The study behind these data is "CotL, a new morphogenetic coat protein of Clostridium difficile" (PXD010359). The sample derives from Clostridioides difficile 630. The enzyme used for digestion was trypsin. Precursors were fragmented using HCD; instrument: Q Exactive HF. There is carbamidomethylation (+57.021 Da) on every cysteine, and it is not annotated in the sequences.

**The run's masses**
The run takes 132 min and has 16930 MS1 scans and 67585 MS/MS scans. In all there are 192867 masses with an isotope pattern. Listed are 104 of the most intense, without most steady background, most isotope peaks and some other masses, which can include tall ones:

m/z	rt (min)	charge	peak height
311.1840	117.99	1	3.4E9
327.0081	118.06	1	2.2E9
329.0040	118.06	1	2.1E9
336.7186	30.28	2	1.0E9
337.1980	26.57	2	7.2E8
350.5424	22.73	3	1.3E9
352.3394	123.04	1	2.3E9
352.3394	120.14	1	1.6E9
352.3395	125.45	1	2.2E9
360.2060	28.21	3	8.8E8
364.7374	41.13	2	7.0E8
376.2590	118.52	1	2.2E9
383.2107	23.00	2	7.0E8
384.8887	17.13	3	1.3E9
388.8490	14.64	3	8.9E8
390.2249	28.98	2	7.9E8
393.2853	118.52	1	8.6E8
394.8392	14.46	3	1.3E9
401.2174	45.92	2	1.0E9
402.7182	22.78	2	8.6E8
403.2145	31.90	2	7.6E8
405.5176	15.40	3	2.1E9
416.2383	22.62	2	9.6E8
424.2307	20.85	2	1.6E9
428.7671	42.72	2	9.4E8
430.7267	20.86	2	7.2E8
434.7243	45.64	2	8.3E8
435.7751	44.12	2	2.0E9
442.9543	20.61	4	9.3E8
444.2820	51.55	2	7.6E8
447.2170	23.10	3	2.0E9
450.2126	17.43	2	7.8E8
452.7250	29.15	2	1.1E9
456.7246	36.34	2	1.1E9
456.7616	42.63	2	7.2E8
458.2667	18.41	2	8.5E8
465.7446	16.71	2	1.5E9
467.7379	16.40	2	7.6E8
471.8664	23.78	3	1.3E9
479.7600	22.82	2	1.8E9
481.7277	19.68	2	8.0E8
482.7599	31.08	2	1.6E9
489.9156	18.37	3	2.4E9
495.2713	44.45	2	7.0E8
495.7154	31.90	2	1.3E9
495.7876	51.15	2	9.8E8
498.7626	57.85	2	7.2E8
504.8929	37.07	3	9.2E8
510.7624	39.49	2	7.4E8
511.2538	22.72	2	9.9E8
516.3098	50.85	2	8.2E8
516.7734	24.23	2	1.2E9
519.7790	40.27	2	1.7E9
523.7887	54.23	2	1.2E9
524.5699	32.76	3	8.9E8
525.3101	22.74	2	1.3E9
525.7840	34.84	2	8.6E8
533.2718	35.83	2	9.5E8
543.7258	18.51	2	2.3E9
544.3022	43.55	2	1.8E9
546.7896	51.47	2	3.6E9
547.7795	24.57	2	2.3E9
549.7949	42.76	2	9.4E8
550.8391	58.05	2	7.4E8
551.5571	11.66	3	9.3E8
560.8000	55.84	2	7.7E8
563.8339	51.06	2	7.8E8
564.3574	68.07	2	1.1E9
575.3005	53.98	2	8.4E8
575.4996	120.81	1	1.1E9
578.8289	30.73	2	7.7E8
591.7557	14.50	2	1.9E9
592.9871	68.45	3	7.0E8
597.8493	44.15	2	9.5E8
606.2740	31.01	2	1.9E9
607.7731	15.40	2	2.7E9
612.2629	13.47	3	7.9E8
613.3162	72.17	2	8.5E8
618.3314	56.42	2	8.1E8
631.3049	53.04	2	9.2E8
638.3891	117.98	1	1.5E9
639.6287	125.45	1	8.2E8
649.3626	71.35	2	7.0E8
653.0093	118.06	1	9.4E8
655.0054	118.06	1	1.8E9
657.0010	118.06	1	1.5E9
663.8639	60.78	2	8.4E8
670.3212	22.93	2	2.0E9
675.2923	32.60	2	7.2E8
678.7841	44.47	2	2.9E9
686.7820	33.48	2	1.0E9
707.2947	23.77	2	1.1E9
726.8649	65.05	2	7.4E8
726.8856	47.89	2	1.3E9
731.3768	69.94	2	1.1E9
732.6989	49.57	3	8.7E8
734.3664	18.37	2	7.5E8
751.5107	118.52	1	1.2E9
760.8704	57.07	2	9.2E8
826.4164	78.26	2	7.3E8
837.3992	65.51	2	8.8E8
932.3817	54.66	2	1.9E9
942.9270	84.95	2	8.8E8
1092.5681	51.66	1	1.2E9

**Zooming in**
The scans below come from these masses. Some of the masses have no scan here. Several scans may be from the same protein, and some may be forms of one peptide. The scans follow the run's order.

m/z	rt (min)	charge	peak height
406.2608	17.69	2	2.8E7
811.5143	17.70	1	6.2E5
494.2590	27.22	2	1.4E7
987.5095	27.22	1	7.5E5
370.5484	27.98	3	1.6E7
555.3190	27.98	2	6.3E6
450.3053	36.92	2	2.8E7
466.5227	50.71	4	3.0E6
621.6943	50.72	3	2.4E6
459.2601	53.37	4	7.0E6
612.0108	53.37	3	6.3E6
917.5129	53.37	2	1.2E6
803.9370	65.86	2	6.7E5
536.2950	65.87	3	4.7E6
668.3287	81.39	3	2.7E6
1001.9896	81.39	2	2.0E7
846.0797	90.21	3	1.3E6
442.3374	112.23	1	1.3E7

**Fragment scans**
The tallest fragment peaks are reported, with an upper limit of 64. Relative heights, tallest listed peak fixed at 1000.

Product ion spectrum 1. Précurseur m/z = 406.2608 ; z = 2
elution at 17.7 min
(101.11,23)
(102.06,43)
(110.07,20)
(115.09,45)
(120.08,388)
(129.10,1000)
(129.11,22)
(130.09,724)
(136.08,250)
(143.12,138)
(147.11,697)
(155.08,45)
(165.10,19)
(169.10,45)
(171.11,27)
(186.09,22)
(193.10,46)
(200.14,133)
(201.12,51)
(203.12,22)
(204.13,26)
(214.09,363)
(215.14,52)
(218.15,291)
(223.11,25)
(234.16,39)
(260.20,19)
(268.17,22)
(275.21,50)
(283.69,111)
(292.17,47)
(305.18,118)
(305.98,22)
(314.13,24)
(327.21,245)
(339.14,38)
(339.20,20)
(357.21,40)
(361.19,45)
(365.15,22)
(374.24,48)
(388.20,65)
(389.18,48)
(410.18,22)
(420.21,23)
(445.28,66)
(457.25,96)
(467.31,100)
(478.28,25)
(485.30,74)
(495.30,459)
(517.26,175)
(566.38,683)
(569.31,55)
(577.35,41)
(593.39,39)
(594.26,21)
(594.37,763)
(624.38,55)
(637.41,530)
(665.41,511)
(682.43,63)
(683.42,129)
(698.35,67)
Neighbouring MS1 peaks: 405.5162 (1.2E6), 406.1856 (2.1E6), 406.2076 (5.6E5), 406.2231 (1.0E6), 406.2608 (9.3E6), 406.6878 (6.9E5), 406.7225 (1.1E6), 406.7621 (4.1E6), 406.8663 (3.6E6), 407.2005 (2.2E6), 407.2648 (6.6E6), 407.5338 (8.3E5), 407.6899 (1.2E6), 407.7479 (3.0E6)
What each peak is: y1 = 147.11, y2 = 218.15, y5 = 485.30, b2 = 171.11, b3 = 327.21, b5 = 495.30, b6 = 594.37, b7 = 665.41, y1-H2O = 129.10, y1-NH3 = 130.09, y2-H2O = 200.14, y2-NH3 = 201.12, y6-NH3 = 624.38, b5-NH3 = 478.28, b6-NH3 = 577.35, a2 = 143.12, a5 = 467.31, a6 = 566.38, a7 = 637.41, internal PA = 169.10, internal PAV = 268.17, internal PAVA = 339.20, immonium K = 101.11, immonium R = 129.11
Rank 1: GLRPAVAK
Estimated confidence: very high, 98%

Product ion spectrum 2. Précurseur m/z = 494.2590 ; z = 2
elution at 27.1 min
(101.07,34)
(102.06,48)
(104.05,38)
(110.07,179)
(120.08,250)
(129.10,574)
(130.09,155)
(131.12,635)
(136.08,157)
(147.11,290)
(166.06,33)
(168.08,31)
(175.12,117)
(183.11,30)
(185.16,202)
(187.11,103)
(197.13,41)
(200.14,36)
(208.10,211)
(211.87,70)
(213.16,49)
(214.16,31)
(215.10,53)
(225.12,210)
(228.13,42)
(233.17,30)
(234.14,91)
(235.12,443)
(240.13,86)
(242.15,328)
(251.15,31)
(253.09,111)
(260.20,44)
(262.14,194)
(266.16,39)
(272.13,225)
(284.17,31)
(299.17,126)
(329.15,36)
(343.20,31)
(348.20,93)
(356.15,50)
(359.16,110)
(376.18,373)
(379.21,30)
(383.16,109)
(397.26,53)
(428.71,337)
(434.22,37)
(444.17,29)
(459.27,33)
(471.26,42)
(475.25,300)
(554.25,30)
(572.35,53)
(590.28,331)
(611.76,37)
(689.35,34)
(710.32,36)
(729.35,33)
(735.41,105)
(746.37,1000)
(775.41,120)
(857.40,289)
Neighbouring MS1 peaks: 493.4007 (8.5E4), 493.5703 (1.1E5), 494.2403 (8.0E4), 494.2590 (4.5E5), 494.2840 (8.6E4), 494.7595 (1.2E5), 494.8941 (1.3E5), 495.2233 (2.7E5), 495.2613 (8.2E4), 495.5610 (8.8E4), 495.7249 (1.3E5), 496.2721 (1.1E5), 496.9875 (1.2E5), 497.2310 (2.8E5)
What each peak is: y1 = 147.11, y2 = 262.14, y3 = 376.18, y4 = 475.25, y5 = 590.28, y6 = 689.35, y7 = 746.37, b2 = 242.15, b3 = 299.17, y1-H2O = 129.10, y1-NH3 = 130.09, y3-NH3 = 359.16, y8-NH3 = 857.40, y8-H2O++ = 428.71, b2-NH3 = 225.12, a2 = 214.16, internal VD-CO = 187.11, internal VD = 215.10, internal GVD = 272.13, internal DVN = 329.15, internal DVND = 444.17, immonium Q = 101.07
Rank 1: LQGVDVNDK
Estimated confidence: very high, 99%

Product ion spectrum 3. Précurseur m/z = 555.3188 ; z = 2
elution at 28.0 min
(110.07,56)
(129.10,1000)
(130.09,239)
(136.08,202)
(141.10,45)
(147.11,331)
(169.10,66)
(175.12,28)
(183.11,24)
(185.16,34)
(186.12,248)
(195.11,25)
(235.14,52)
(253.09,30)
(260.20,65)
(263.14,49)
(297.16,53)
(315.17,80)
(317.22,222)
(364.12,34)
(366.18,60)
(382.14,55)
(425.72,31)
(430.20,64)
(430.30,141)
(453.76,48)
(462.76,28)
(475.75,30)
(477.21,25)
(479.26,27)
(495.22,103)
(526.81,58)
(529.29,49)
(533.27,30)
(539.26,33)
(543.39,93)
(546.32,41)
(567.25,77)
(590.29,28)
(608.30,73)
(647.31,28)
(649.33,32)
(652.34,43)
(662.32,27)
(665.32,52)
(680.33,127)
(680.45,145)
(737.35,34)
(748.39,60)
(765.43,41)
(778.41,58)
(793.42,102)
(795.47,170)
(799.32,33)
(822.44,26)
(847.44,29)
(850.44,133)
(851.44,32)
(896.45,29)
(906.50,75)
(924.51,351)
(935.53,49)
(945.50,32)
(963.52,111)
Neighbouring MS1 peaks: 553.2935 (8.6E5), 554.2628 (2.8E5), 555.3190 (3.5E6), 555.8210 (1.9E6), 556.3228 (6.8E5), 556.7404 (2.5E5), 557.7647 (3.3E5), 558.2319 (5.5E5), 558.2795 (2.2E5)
What each peak is: y1 = 147.11, y2 = 260.20, y3 = 317.22, y4 = 430.30, y5 = 543.39, y6 = 680.45, y7 = 795.47, y8 = 924.51, y8++ = 462.76, y9++ = 526.81, b2 = 186.12, b3 = 315.17, b4 = 430.20, b5 = 567.25, b6 = 680.33, b7 = 793.42, b8 = 850.44, b8++ = 425.72, b9 = 963.52, y1-H2O = 129.10, y1-NH3 = 130.09, y8-H2O = 906.50, y8-H2O++ = 453.76, b2-NH3 = 169.10, b3-H2O = 297.16, b6-H2O = 662.32, a5 = 539.26, a7 = 765.43, a9 = 935.53, p-H2O++ = 546.32, internal DH = 253.09, internal EDH-H2O = 364.12, internal DHL = 366.18, internal EDH = 382.14, internal DHLI = 479.26, internal EDHL = 495.22, immonium H = 110.07
Rank 1: GKEDHLIGLK
Estimated confidence: very high, 99%

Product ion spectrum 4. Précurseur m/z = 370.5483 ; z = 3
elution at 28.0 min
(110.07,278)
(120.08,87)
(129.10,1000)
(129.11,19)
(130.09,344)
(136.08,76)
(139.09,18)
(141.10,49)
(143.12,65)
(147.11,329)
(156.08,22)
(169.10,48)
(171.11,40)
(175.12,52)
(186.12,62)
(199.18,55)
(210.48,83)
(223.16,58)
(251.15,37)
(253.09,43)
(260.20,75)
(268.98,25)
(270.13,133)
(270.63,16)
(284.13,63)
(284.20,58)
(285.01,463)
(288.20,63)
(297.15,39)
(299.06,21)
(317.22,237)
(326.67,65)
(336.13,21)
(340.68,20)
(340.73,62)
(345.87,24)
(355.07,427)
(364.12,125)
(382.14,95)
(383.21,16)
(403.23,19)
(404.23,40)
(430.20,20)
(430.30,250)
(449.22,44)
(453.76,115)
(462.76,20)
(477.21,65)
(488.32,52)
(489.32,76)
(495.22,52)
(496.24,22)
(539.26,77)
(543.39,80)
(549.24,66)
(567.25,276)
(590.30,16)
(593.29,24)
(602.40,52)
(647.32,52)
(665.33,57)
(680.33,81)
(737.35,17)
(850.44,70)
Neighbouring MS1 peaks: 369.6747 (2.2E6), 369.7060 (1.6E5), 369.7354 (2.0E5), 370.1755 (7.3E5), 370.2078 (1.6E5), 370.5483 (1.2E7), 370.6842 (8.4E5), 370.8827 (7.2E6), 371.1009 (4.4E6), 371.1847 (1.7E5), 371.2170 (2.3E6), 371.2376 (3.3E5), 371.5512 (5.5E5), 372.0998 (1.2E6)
Same neutral mass as scan 3, at another charge and at about the same time. Recurring here: scan 3's b6, b8, y1, y2, y3, y4, y5 and y8++.
What each peak is: y1 = 147.11, y2 = 260.20, y3 = 317.22, y4 = 430.30, y5 = 543.39, y6++ = 340.73, y8++ = 462.76, b2 = 186.12, b4 = 430.20, b5 = 567.25, b5++ = 284.13, b6 = 680.33, b8 = 850.44, y1-H2O = 129.10, y1-NH3 = 130.09, y8-H2O++ = 453.76, b2-NH3 = 169.10, b3-H2O = 297.15, b5-H2O = 549.24, a5 = 539.26, internal LIG = 284.20, internal EDH-H2O = 364.12, internal EDH = 382.14, internal EDHL = 495.22, immonium H = 110.07
Rank 1: GKEDHLIGLK
Estimated confidence: very high, 99%

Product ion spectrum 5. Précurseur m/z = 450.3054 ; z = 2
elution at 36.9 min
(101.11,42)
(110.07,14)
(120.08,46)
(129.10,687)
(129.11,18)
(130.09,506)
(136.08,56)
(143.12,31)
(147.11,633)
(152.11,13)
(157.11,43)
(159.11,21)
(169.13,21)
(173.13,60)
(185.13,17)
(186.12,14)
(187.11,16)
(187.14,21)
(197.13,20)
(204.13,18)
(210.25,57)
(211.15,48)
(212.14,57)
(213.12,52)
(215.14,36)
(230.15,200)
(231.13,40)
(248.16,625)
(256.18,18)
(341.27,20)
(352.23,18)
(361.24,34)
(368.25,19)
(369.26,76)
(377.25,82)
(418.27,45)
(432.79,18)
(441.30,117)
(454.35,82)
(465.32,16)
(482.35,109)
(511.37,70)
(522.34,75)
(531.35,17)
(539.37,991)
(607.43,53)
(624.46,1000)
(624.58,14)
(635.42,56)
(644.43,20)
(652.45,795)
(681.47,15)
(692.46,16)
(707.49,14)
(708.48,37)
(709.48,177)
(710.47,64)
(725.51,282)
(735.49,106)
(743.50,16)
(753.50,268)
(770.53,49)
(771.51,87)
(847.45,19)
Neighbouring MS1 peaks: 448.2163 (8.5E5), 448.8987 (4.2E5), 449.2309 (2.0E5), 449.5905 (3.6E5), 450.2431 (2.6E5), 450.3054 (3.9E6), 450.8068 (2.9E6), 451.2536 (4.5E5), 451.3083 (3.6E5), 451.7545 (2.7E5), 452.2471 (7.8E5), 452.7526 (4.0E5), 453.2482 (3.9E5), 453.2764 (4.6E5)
What each peak is: y1 = 147.11, y2 = 248.16, y3 = 361.24, y4 = 418.27, y5 = 531.35, y6 = 644.43, y7 = 743.50, b2 = 256.18, b3 = 369.26, b4 = 482.35, b5 = 539.37, b6 = 652.45, b7 = 753.50, b7++ = 377.25, y1-H2O = 129.10, y1-NH3 = 130.09, y2-H2O = 230.15, y2-NH3 = 231.13, b3-NH3 = 352.23, b4-NH3 = 465.32, b5-NH3 = 522.34, b6-NH3 = 635.42, b7-H2O = 735.49, b7-H2O++ = 368.25, a1 = 129.11, a3 = 341.27, a4 = 454.35, a5 = 511.37, a6 = 624.46, a7 = 725.51, p-H2O++ = 441.30, internal IT-CO = 187.14, internal IT-H2O = 197.13, internal IT = 215.14, immonium K = 101.11
Rank 1: RVLLGITK
Estimated confidence: very high, 99%

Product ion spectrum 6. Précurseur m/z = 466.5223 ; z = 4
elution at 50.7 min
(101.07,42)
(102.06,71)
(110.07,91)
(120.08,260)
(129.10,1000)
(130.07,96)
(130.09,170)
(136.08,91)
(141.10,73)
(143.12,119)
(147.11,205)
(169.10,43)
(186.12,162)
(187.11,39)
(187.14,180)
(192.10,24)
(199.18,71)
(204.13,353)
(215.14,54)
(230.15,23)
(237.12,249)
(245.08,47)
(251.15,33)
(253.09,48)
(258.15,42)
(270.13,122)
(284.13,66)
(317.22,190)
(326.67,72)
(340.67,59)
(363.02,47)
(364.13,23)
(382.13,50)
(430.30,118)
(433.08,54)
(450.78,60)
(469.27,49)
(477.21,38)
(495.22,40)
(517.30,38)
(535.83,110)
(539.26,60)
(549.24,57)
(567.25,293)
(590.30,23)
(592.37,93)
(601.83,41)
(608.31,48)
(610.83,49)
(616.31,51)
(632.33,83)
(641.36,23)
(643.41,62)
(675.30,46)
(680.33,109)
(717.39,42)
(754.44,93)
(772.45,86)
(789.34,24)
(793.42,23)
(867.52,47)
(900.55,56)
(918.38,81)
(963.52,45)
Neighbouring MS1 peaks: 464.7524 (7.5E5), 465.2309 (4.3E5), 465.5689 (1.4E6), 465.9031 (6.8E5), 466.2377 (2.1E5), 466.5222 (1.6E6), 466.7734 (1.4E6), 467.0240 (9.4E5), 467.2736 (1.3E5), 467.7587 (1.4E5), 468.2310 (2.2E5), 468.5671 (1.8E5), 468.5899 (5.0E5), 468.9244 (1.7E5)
Against scan 4, the neutral mass is about 753.44 Da heavier. The peaks in common include scan 4's b2, b5, b5++, b6 and y1.
What each peak is: y1 = 147.11, y2 = 204.13, y3 = 317.22, y4 = 430.30, y6 = 643.41, y7 = 772.45, y8 = 900.55, y8++ = 450.78, y10++ = 535.83, y11++ = 592.37, b2 = 186.12, b5 = 567.25, b5++ = 284.13, b6 = 680.33, b6++ = 340.67, b7 = 793.42, b9 = 963.52, b11++ = 610.83, b13++ = 717.39, y1-H2O = 129.10, y1-NH3 = 130.09, y2-NH3 = 187.11, y7-H2O = 754.44, b2-NH3 = 169.10, b5-H2O = 549.24, b11-H2O++ = 601.83, a5 = 539.26, internal KE-CO = 230.15, internal ED = 245.08, internal HL = 251.15, internal DH = 253.09, internal KE = 258.15, internal EDH-H2O = 364.13, internal EDH = 382.13, internal EDHL = 495.22, immonium E = 102.06, immonium H = 110.07
Rank 1: GKEDHLIGLKENVILGK
Estimated confidence: very high, 99%

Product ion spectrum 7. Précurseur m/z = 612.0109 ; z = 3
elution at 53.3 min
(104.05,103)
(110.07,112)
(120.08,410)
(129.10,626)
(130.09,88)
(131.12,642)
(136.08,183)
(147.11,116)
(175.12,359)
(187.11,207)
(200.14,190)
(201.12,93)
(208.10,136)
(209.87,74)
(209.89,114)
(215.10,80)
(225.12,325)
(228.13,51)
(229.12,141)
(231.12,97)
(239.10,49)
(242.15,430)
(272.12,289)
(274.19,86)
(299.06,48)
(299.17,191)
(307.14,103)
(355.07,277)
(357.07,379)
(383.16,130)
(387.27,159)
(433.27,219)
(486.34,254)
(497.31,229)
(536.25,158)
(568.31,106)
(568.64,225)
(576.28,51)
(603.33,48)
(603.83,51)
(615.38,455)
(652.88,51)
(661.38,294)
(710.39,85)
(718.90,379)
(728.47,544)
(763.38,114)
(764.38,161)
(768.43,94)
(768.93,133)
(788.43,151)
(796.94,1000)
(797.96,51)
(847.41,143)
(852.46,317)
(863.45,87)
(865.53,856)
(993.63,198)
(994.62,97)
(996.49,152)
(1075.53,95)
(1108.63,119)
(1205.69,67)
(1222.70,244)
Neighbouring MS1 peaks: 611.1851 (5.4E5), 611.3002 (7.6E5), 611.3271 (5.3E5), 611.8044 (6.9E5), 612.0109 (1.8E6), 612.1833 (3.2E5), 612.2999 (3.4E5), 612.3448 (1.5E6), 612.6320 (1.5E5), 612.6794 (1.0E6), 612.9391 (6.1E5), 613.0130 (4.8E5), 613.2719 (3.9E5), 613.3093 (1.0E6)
Against scan 2, the neutral mass is about 846.51 Da heavier. Recurring here: that scan's b2 and b3. Shifted by that mass: that scan's y3 to 1222.70 (y10 here).
What each peak is: y1 = 175.12, y2 = 274.19, y3 = 387.27, y4 = 486.34, y5 = 615.38, y6 = 728.47, y7 = 865.53, y7++ = 433.27, y8++ = 497.31, y10 = 1222.70, y11++ = 661.38, y12++ = 718.90, y13++ = 768.43, y14++ = 796.94, b2 = 242.15, b3 = 299.17, y10-NH3++ = 603.33, y12-NH3++ = 710.39, y14-NH3++ = 788.43, y15-NH3++ = 852.46, b2-NH3 = 225.12, internal VD-CO = 187.11, internal EV-CO = 201.12, internal VD = 215.10, internal EV = 229.12, internal GVD = 272.12, immonium H = 110.07, y10-NH3++ 13C = 603.83, y13++ 13C = 768.93
Rank 1: LQGVDVNDKHIEVIVR
Estimated confidence: very high, 99%

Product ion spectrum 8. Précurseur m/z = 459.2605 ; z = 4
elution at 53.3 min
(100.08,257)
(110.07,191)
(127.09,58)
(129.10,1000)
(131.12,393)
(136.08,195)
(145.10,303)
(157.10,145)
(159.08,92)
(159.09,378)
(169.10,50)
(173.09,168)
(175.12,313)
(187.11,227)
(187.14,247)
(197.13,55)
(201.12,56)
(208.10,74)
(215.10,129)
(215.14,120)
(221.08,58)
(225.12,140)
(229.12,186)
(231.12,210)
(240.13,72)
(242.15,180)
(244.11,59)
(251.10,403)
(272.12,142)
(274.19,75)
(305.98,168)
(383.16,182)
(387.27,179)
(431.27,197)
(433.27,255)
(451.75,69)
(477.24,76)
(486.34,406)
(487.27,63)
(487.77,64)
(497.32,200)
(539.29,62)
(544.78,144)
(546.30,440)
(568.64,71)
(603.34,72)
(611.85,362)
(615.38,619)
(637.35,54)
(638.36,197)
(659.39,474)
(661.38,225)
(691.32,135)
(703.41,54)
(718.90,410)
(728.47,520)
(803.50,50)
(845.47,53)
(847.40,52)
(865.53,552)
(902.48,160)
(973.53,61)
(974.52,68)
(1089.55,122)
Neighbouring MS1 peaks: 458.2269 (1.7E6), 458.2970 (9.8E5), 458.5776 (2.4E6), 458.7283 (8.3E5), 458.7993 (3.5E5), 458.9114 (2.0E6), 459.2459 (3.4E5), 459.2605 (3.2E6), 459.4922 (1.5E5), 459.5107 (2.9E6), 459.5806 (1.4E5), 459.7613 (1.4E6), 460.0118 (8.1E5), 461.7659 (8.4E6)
The same neutral mass as scan 7, in a different charge state and at about the same time. Shared peaks include that scan's y4, y5, y6, y7, y7++, y8++, y11++ and y12++.
What each peak is: y1 = 175.12, y2 = 274.19, y3 = 387.27, y4 = 486.34, y5 = 615.38, y6 = 728.47, y7 = 865.53, y7++ = 433.27, y8++ = 497.32, y10++ = 611.85, y11++ = 661.38, y12++ = 718.90, b2 = 242.15, y10-NH3++ = 603.34, b2-NH3 = 225.12, b10-H2O++ = 544.78, internal GVD = 272.12, immonium H = 110.07
Rank 1: LQGVDVNDKHIEVIVR
Estimated confidence: very high, 99%

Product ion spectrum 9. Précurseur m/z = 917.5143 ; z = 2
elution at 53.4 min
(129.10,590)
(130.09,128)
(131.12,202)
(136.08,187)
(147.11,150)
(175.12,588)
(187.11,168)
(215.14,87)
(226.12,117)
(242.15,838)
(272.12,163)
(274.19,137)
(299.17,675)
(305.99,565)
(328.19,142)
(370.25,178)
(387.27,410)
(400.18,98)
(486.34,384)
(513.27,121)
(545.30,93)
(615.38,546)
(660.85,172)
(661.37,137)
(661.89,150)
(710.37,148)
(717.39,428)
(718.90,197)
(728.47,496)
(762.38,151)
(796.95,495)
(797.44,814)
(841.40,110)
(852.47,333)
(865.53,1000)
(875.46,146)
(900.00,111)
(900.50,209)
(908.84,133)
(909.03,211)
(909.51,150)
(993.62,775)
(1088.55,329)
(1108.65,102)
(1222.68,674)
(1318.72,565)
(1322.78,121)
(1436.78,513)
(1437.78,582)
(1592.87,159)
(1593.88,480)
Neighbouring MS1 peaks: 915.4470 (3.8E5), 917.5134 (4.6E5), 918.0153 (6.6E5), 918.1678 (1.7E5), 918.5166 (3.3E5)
The same neutral mass as scan 8, in a different charge state and at about the same time. Recurring here: scan 8's y1, y2, y3, y4, y5, y6, y7 and y12++.
What each peak is: y1 = 175.12, y2 = 274.19, y3 = 387.27, y4 = 486.34, y5 = 615.38, y6 = 728.47, y7 = 865.53, y8 = 993.62, y9 = 1108.65, y10 = 1222.68, y12 = 1436.78, y12++ = 718.90, y14 = 1592.87, y14++ = 796.95, b2 = 242.15, b3 = 299.17, b5 = 513.27, b8 = 841.40, y3-NH3 = 370.25, y15-NH3++ = 852.47, b10-H2O = 1088.55, internal GVD = 272.12, y14++ 13C = 797.44, y12 13C = 1437.78
Rank 1: LQGVDVNDKHIEVIVR
Estimated confidence: very high, 99%

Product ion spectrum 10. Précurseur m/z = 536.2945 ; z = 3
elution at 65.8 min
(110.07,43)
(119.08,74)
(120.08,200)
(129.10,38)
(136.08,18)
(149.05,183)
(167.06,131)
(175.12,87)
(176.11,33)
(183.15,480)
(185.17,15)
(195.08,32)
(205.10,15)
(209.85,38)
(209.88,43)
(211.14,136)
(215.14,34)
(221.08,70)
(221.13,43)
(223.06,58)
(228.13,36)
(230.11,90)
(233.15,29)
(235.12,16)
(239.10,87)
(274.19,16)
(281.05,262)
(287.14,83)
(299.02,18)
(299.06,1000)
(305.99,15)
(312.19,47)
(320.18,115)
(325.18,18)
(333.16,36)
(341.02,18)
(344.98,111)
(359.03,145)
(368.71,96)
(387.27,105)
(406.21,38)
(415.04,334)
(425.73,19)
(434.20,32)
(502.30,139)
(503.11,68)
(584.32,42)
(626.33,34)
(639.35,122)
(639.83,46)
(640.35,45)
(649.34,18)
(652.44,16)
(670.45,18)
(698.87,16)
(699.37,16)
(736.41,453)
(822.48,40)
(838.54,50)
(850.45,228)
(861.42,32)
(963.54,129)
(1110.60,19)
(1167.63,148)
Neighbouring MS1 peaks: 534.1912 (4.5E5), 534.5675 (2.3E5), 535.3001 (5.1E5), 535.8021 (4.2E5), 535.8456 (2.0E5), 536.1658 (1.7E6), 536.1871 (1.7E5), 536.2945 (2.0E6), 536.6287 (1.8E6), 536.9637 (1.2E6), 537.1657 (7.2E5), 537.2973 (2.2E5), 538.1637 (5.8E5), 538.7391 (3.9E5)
What each peak is: y1 = 175.12, y2 = 274.19, y3 = 387.27, y4 = 502.30, y5 = 639.35, y5++ = 320.18, y6 = 736.41, y6++ = 368.71, y7 = 850.45, y7++ = 425.73, y8 = 963.54, y9 = 1110.60, y10 = 1167.63, y10++ = 584.32, y12++ = 698.87, b2 = 211.14, b3 = 312.19, y11-NH3++ = 639.83, b6-H2O = 626.33, a2 = 183.15, internal GF = 205.10, internal LT = 215.14, internal IN = 228.13, internal TQ = 230.11, internal PH = 235.12, internal TQG = 287.14, internal QGF = 333.16, internal TQGF = 434.20, immonium H = 110.07, immonium F = 120.08, y12++ 13C = 699.37
Rank 1: PLTQGFINPHDIVR
Estimated confidence: very high, 99%

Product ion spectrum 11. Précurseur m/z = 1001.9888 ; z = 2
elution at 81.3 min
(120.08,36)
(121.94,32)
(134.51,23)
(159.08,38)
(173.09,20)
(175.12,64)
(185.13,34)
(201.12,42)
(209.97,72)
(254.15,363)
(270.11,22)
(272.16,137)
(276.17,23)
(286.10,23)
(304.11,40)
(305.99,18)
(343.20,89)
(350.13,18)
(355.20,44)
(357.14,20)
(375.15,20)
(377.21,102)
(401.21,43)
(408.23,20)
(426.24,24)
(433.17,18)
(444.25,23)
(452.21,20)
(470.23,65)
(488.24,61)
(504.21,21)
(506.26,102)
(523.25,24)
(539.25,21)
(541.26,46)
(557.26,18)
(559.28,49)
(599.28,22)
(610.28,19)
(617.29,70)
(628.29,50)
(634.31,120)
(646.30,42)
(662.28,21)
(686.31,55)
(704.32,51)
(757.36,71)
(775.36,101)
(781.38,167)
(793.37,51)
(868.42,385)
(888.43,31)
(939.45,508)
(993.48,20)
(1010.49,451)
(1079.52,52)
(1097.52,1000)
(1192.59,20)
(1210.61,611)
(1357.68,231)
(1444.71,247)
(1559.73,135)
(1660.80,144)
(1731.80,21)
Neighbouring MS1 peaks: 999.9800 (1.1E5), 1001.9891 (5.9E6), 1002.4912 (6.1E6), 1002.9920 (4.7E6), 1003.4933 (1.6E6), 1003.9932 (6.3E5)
What each peak is: y1 = 175.12, y2 = 276.17, y3 = 377.21, y4 = 506.26, y5 = 634.31, y6 = 781.38, y7 = 868.42, y8 = 939.45, y9 = 1010.49, y10 = 1097.52, y11 = 1210.61, y12 = 1357.68, y13 = 1444.71, y14 = 1559.73, y15 = 1660.80, y16 = 1731.80, b2 = 159.08, b3 = 272.16, b4 = 343.20, b5 = 444.25, b6 = 559.28, b7 = 646.30, b8 = 793.37, y4-H2O = 488.24, y5-NH3 = 617.29, y10-H2O = 1079.52, y11-H2O = 1192.59, b3-H2O = 254.15, b5-H2O = 426.24, b6-H2O = 541.26, b7-H2O = 628.29, b8-H2O = 775.36, internal AT = 173.09, internal LA = 185.13, internal SL = 201.12, internal TDS-H2O = 286.10, internal TDS = 304.11, internal DSF = 350.13, internal ATDS = 375.15, immonium F = 120.08
Rank 1: ASLATDSFLSAASFQETTR
Estimated confidence: very high, 99%

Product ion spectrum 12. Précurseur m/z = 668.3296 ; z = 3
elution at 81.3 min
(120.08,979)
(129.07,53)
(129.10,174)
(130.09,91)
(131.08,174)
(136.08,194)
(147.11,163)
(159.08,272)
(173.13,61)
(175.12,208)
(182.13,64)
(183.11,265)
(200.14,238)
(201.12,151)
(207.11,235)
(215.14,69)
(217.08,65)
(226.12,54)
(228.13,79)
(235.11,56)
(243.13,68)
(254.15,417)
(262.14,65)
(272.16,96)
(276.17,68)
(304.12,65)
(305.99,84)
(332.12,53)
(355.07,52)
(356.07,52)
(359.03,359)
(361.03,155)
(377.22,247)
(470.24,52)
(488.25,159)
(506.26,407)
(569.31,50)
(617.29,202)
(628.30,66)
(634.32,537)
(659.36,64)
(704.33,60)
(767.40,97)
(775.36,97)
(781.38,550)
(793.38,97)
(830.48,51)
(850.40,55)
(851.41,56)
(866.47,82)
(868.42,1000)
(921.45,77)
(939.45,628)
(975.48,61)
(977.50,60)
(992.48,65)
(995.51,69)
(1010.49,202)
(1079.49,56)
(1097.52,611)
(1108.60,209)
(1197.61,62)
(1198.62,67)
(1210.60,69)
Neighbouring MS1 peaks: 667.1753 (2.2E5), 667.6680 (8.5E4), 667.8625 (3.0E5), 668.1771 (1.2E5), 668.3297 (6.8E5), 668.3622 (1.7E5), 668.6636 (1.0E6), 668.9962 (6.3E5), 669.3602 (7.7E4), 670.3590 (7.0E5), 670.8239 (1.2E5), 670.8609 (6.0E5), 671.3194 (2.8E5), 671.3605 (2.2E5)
The same neutral mass as scan 11, at another charge and at about the same time. Recurring here: scan 11's y4, y5, y6, y7, y8, y9, y10 and y11.
What each peak is: y1 = 175.12, y2 = 276.17, y3 = 377.22, y4 = 506.26, y5 = 634.32, y6 = 781.38, y7 = 868.42, y8 = 939.45, y9 = 1010.49, y10 = 1097.52, y11 = 1210.60, b2 = 159.08, b3 = 272.16, b8 = 793.38, y4-H2O = 488.25, y5-NH3 = 617.29, y7-H2O = 850.40, y8-H2O = 921.45, y9-H2O = 992.48, b3-H2O = 254.15, b7-H2O = 628.30, b8-H2O = 775.36, b10-H2O = 975.48, a2 = 131.08, internal SL-CO = 173.13, internal SL-H2O = 183.11, internal SL = 201.12, internal SF-CO = 207.11, internal TD = 217.08, internal SF = 235.11, internal TDS = 304.12, immonium F = 120.08, y7-H2O 13C = 851.41
Rank 1: ASLATDSFLSAASFQETTR
Estimated confidence: very high, 99%

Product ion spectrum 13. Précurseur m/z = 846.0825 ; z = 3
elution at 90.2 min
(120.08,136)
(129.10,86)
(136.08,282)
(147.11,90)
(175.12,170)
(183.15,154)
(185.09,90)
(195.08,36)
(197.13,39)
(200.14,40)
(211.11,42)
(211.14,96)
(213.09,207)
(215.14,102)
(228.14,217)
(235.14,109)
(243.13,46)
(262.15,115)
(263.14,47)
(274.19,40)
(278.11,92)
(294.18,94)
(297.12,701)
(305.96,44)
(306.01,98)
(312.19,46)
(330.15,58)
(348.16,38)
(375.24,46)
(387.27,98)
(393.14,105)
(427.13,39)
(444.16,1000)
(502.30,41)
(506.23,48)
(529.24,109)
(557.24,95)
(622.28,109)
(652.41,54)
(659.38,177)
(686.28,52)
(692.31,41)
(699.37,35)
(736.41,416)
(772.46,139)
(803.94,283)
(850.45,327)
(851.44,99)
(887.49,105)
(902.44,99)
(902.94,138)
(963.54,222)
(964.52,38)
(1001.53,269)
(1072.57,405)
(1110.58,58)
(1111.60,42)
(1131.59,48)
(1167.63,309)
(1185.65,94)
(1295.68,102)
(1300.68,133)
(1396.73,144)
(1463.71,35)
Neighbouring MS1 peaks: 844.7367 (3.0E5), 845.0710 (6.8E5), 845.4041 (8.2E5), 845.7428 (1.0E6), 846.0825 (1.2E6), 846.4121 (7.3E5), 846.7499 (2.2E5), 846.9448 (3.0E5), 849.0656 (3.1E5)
Compared with scan 10, the neutral mass is about 929.36 Da heavier. Recurring here: that scan's y1, y2, y3, y4, y6, y7, y8 and y10.
What each peak is: y1 = 175.12, y2 = 274.19, y3 = 387.27, y4 = 502.30, y6 = 736.41, y7 = 850.45, y8 = 963.54, y10 = 1167.63, y11 = 1295.68, y12 = 1396.73, y14++ = 803.94, b3-NH3 = 297.12, internal PLT-H2O = 294.18, internal PLT = 312.19, immonium F = 120.08
Rank 1: QGQMLEAGDPLTQGFINPHDIVR
Estimated confidence: high, 90%

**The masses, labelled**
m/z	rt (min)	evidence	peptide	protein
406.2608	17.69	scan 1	GLRPAVAK	rpoC
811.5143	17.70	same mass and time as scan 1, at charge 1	GLRPAVAK	rpoC
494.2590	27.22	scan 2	LQGVDVNDK	rpoC
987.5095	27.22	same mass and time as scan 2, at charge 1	LQGVDVNDK	rpoC
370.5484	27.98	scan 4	GKEDHLIGLK	rpoC
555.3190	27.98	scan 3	GKEDHLIGLK	rpoC
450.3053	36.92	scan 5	RVLLGITK	rpoC
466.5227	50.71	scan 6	GKEDHLIGLKENVILGK	rpoC
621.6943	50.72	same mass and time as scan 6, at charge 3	GKEDHLIGLKENVILGK	rpoC
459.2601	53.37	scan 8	LQGVDVNDKHIEVIVR	rpoC
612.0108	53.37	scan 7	LQGVDVNDKHIEVIVR	rpoC
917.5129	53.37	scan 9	LQGVDVNDKHIEVIVR	rpoC
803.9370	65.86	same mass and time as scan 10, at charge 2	PLTQGFINPHDIVR	rpoC
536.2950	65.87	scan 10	PLTQGFINPHDIVR	rpoC
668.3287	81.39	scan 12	ASLATDSFLSAASFQETTR	rpoC
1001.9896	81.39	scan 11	ASLATDSFLSAASFQETTR	rpoC
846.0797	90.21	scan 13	QGQMLEAGDPLTQGFINPHDIVR	rpoC
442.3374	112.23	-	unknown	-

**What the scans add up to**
- Scans 1, 2, 3, 4, 5, 6, 7, 8, 9, 10, 11, 12 and 13: 9 peptides of DNA-directed RNA polymerase subunit beta' (rpoC, Q18CF3). These scans cover residues 985-1007, 1028-1043, 1081-1115 and 1124-1140 of its 1161 residues.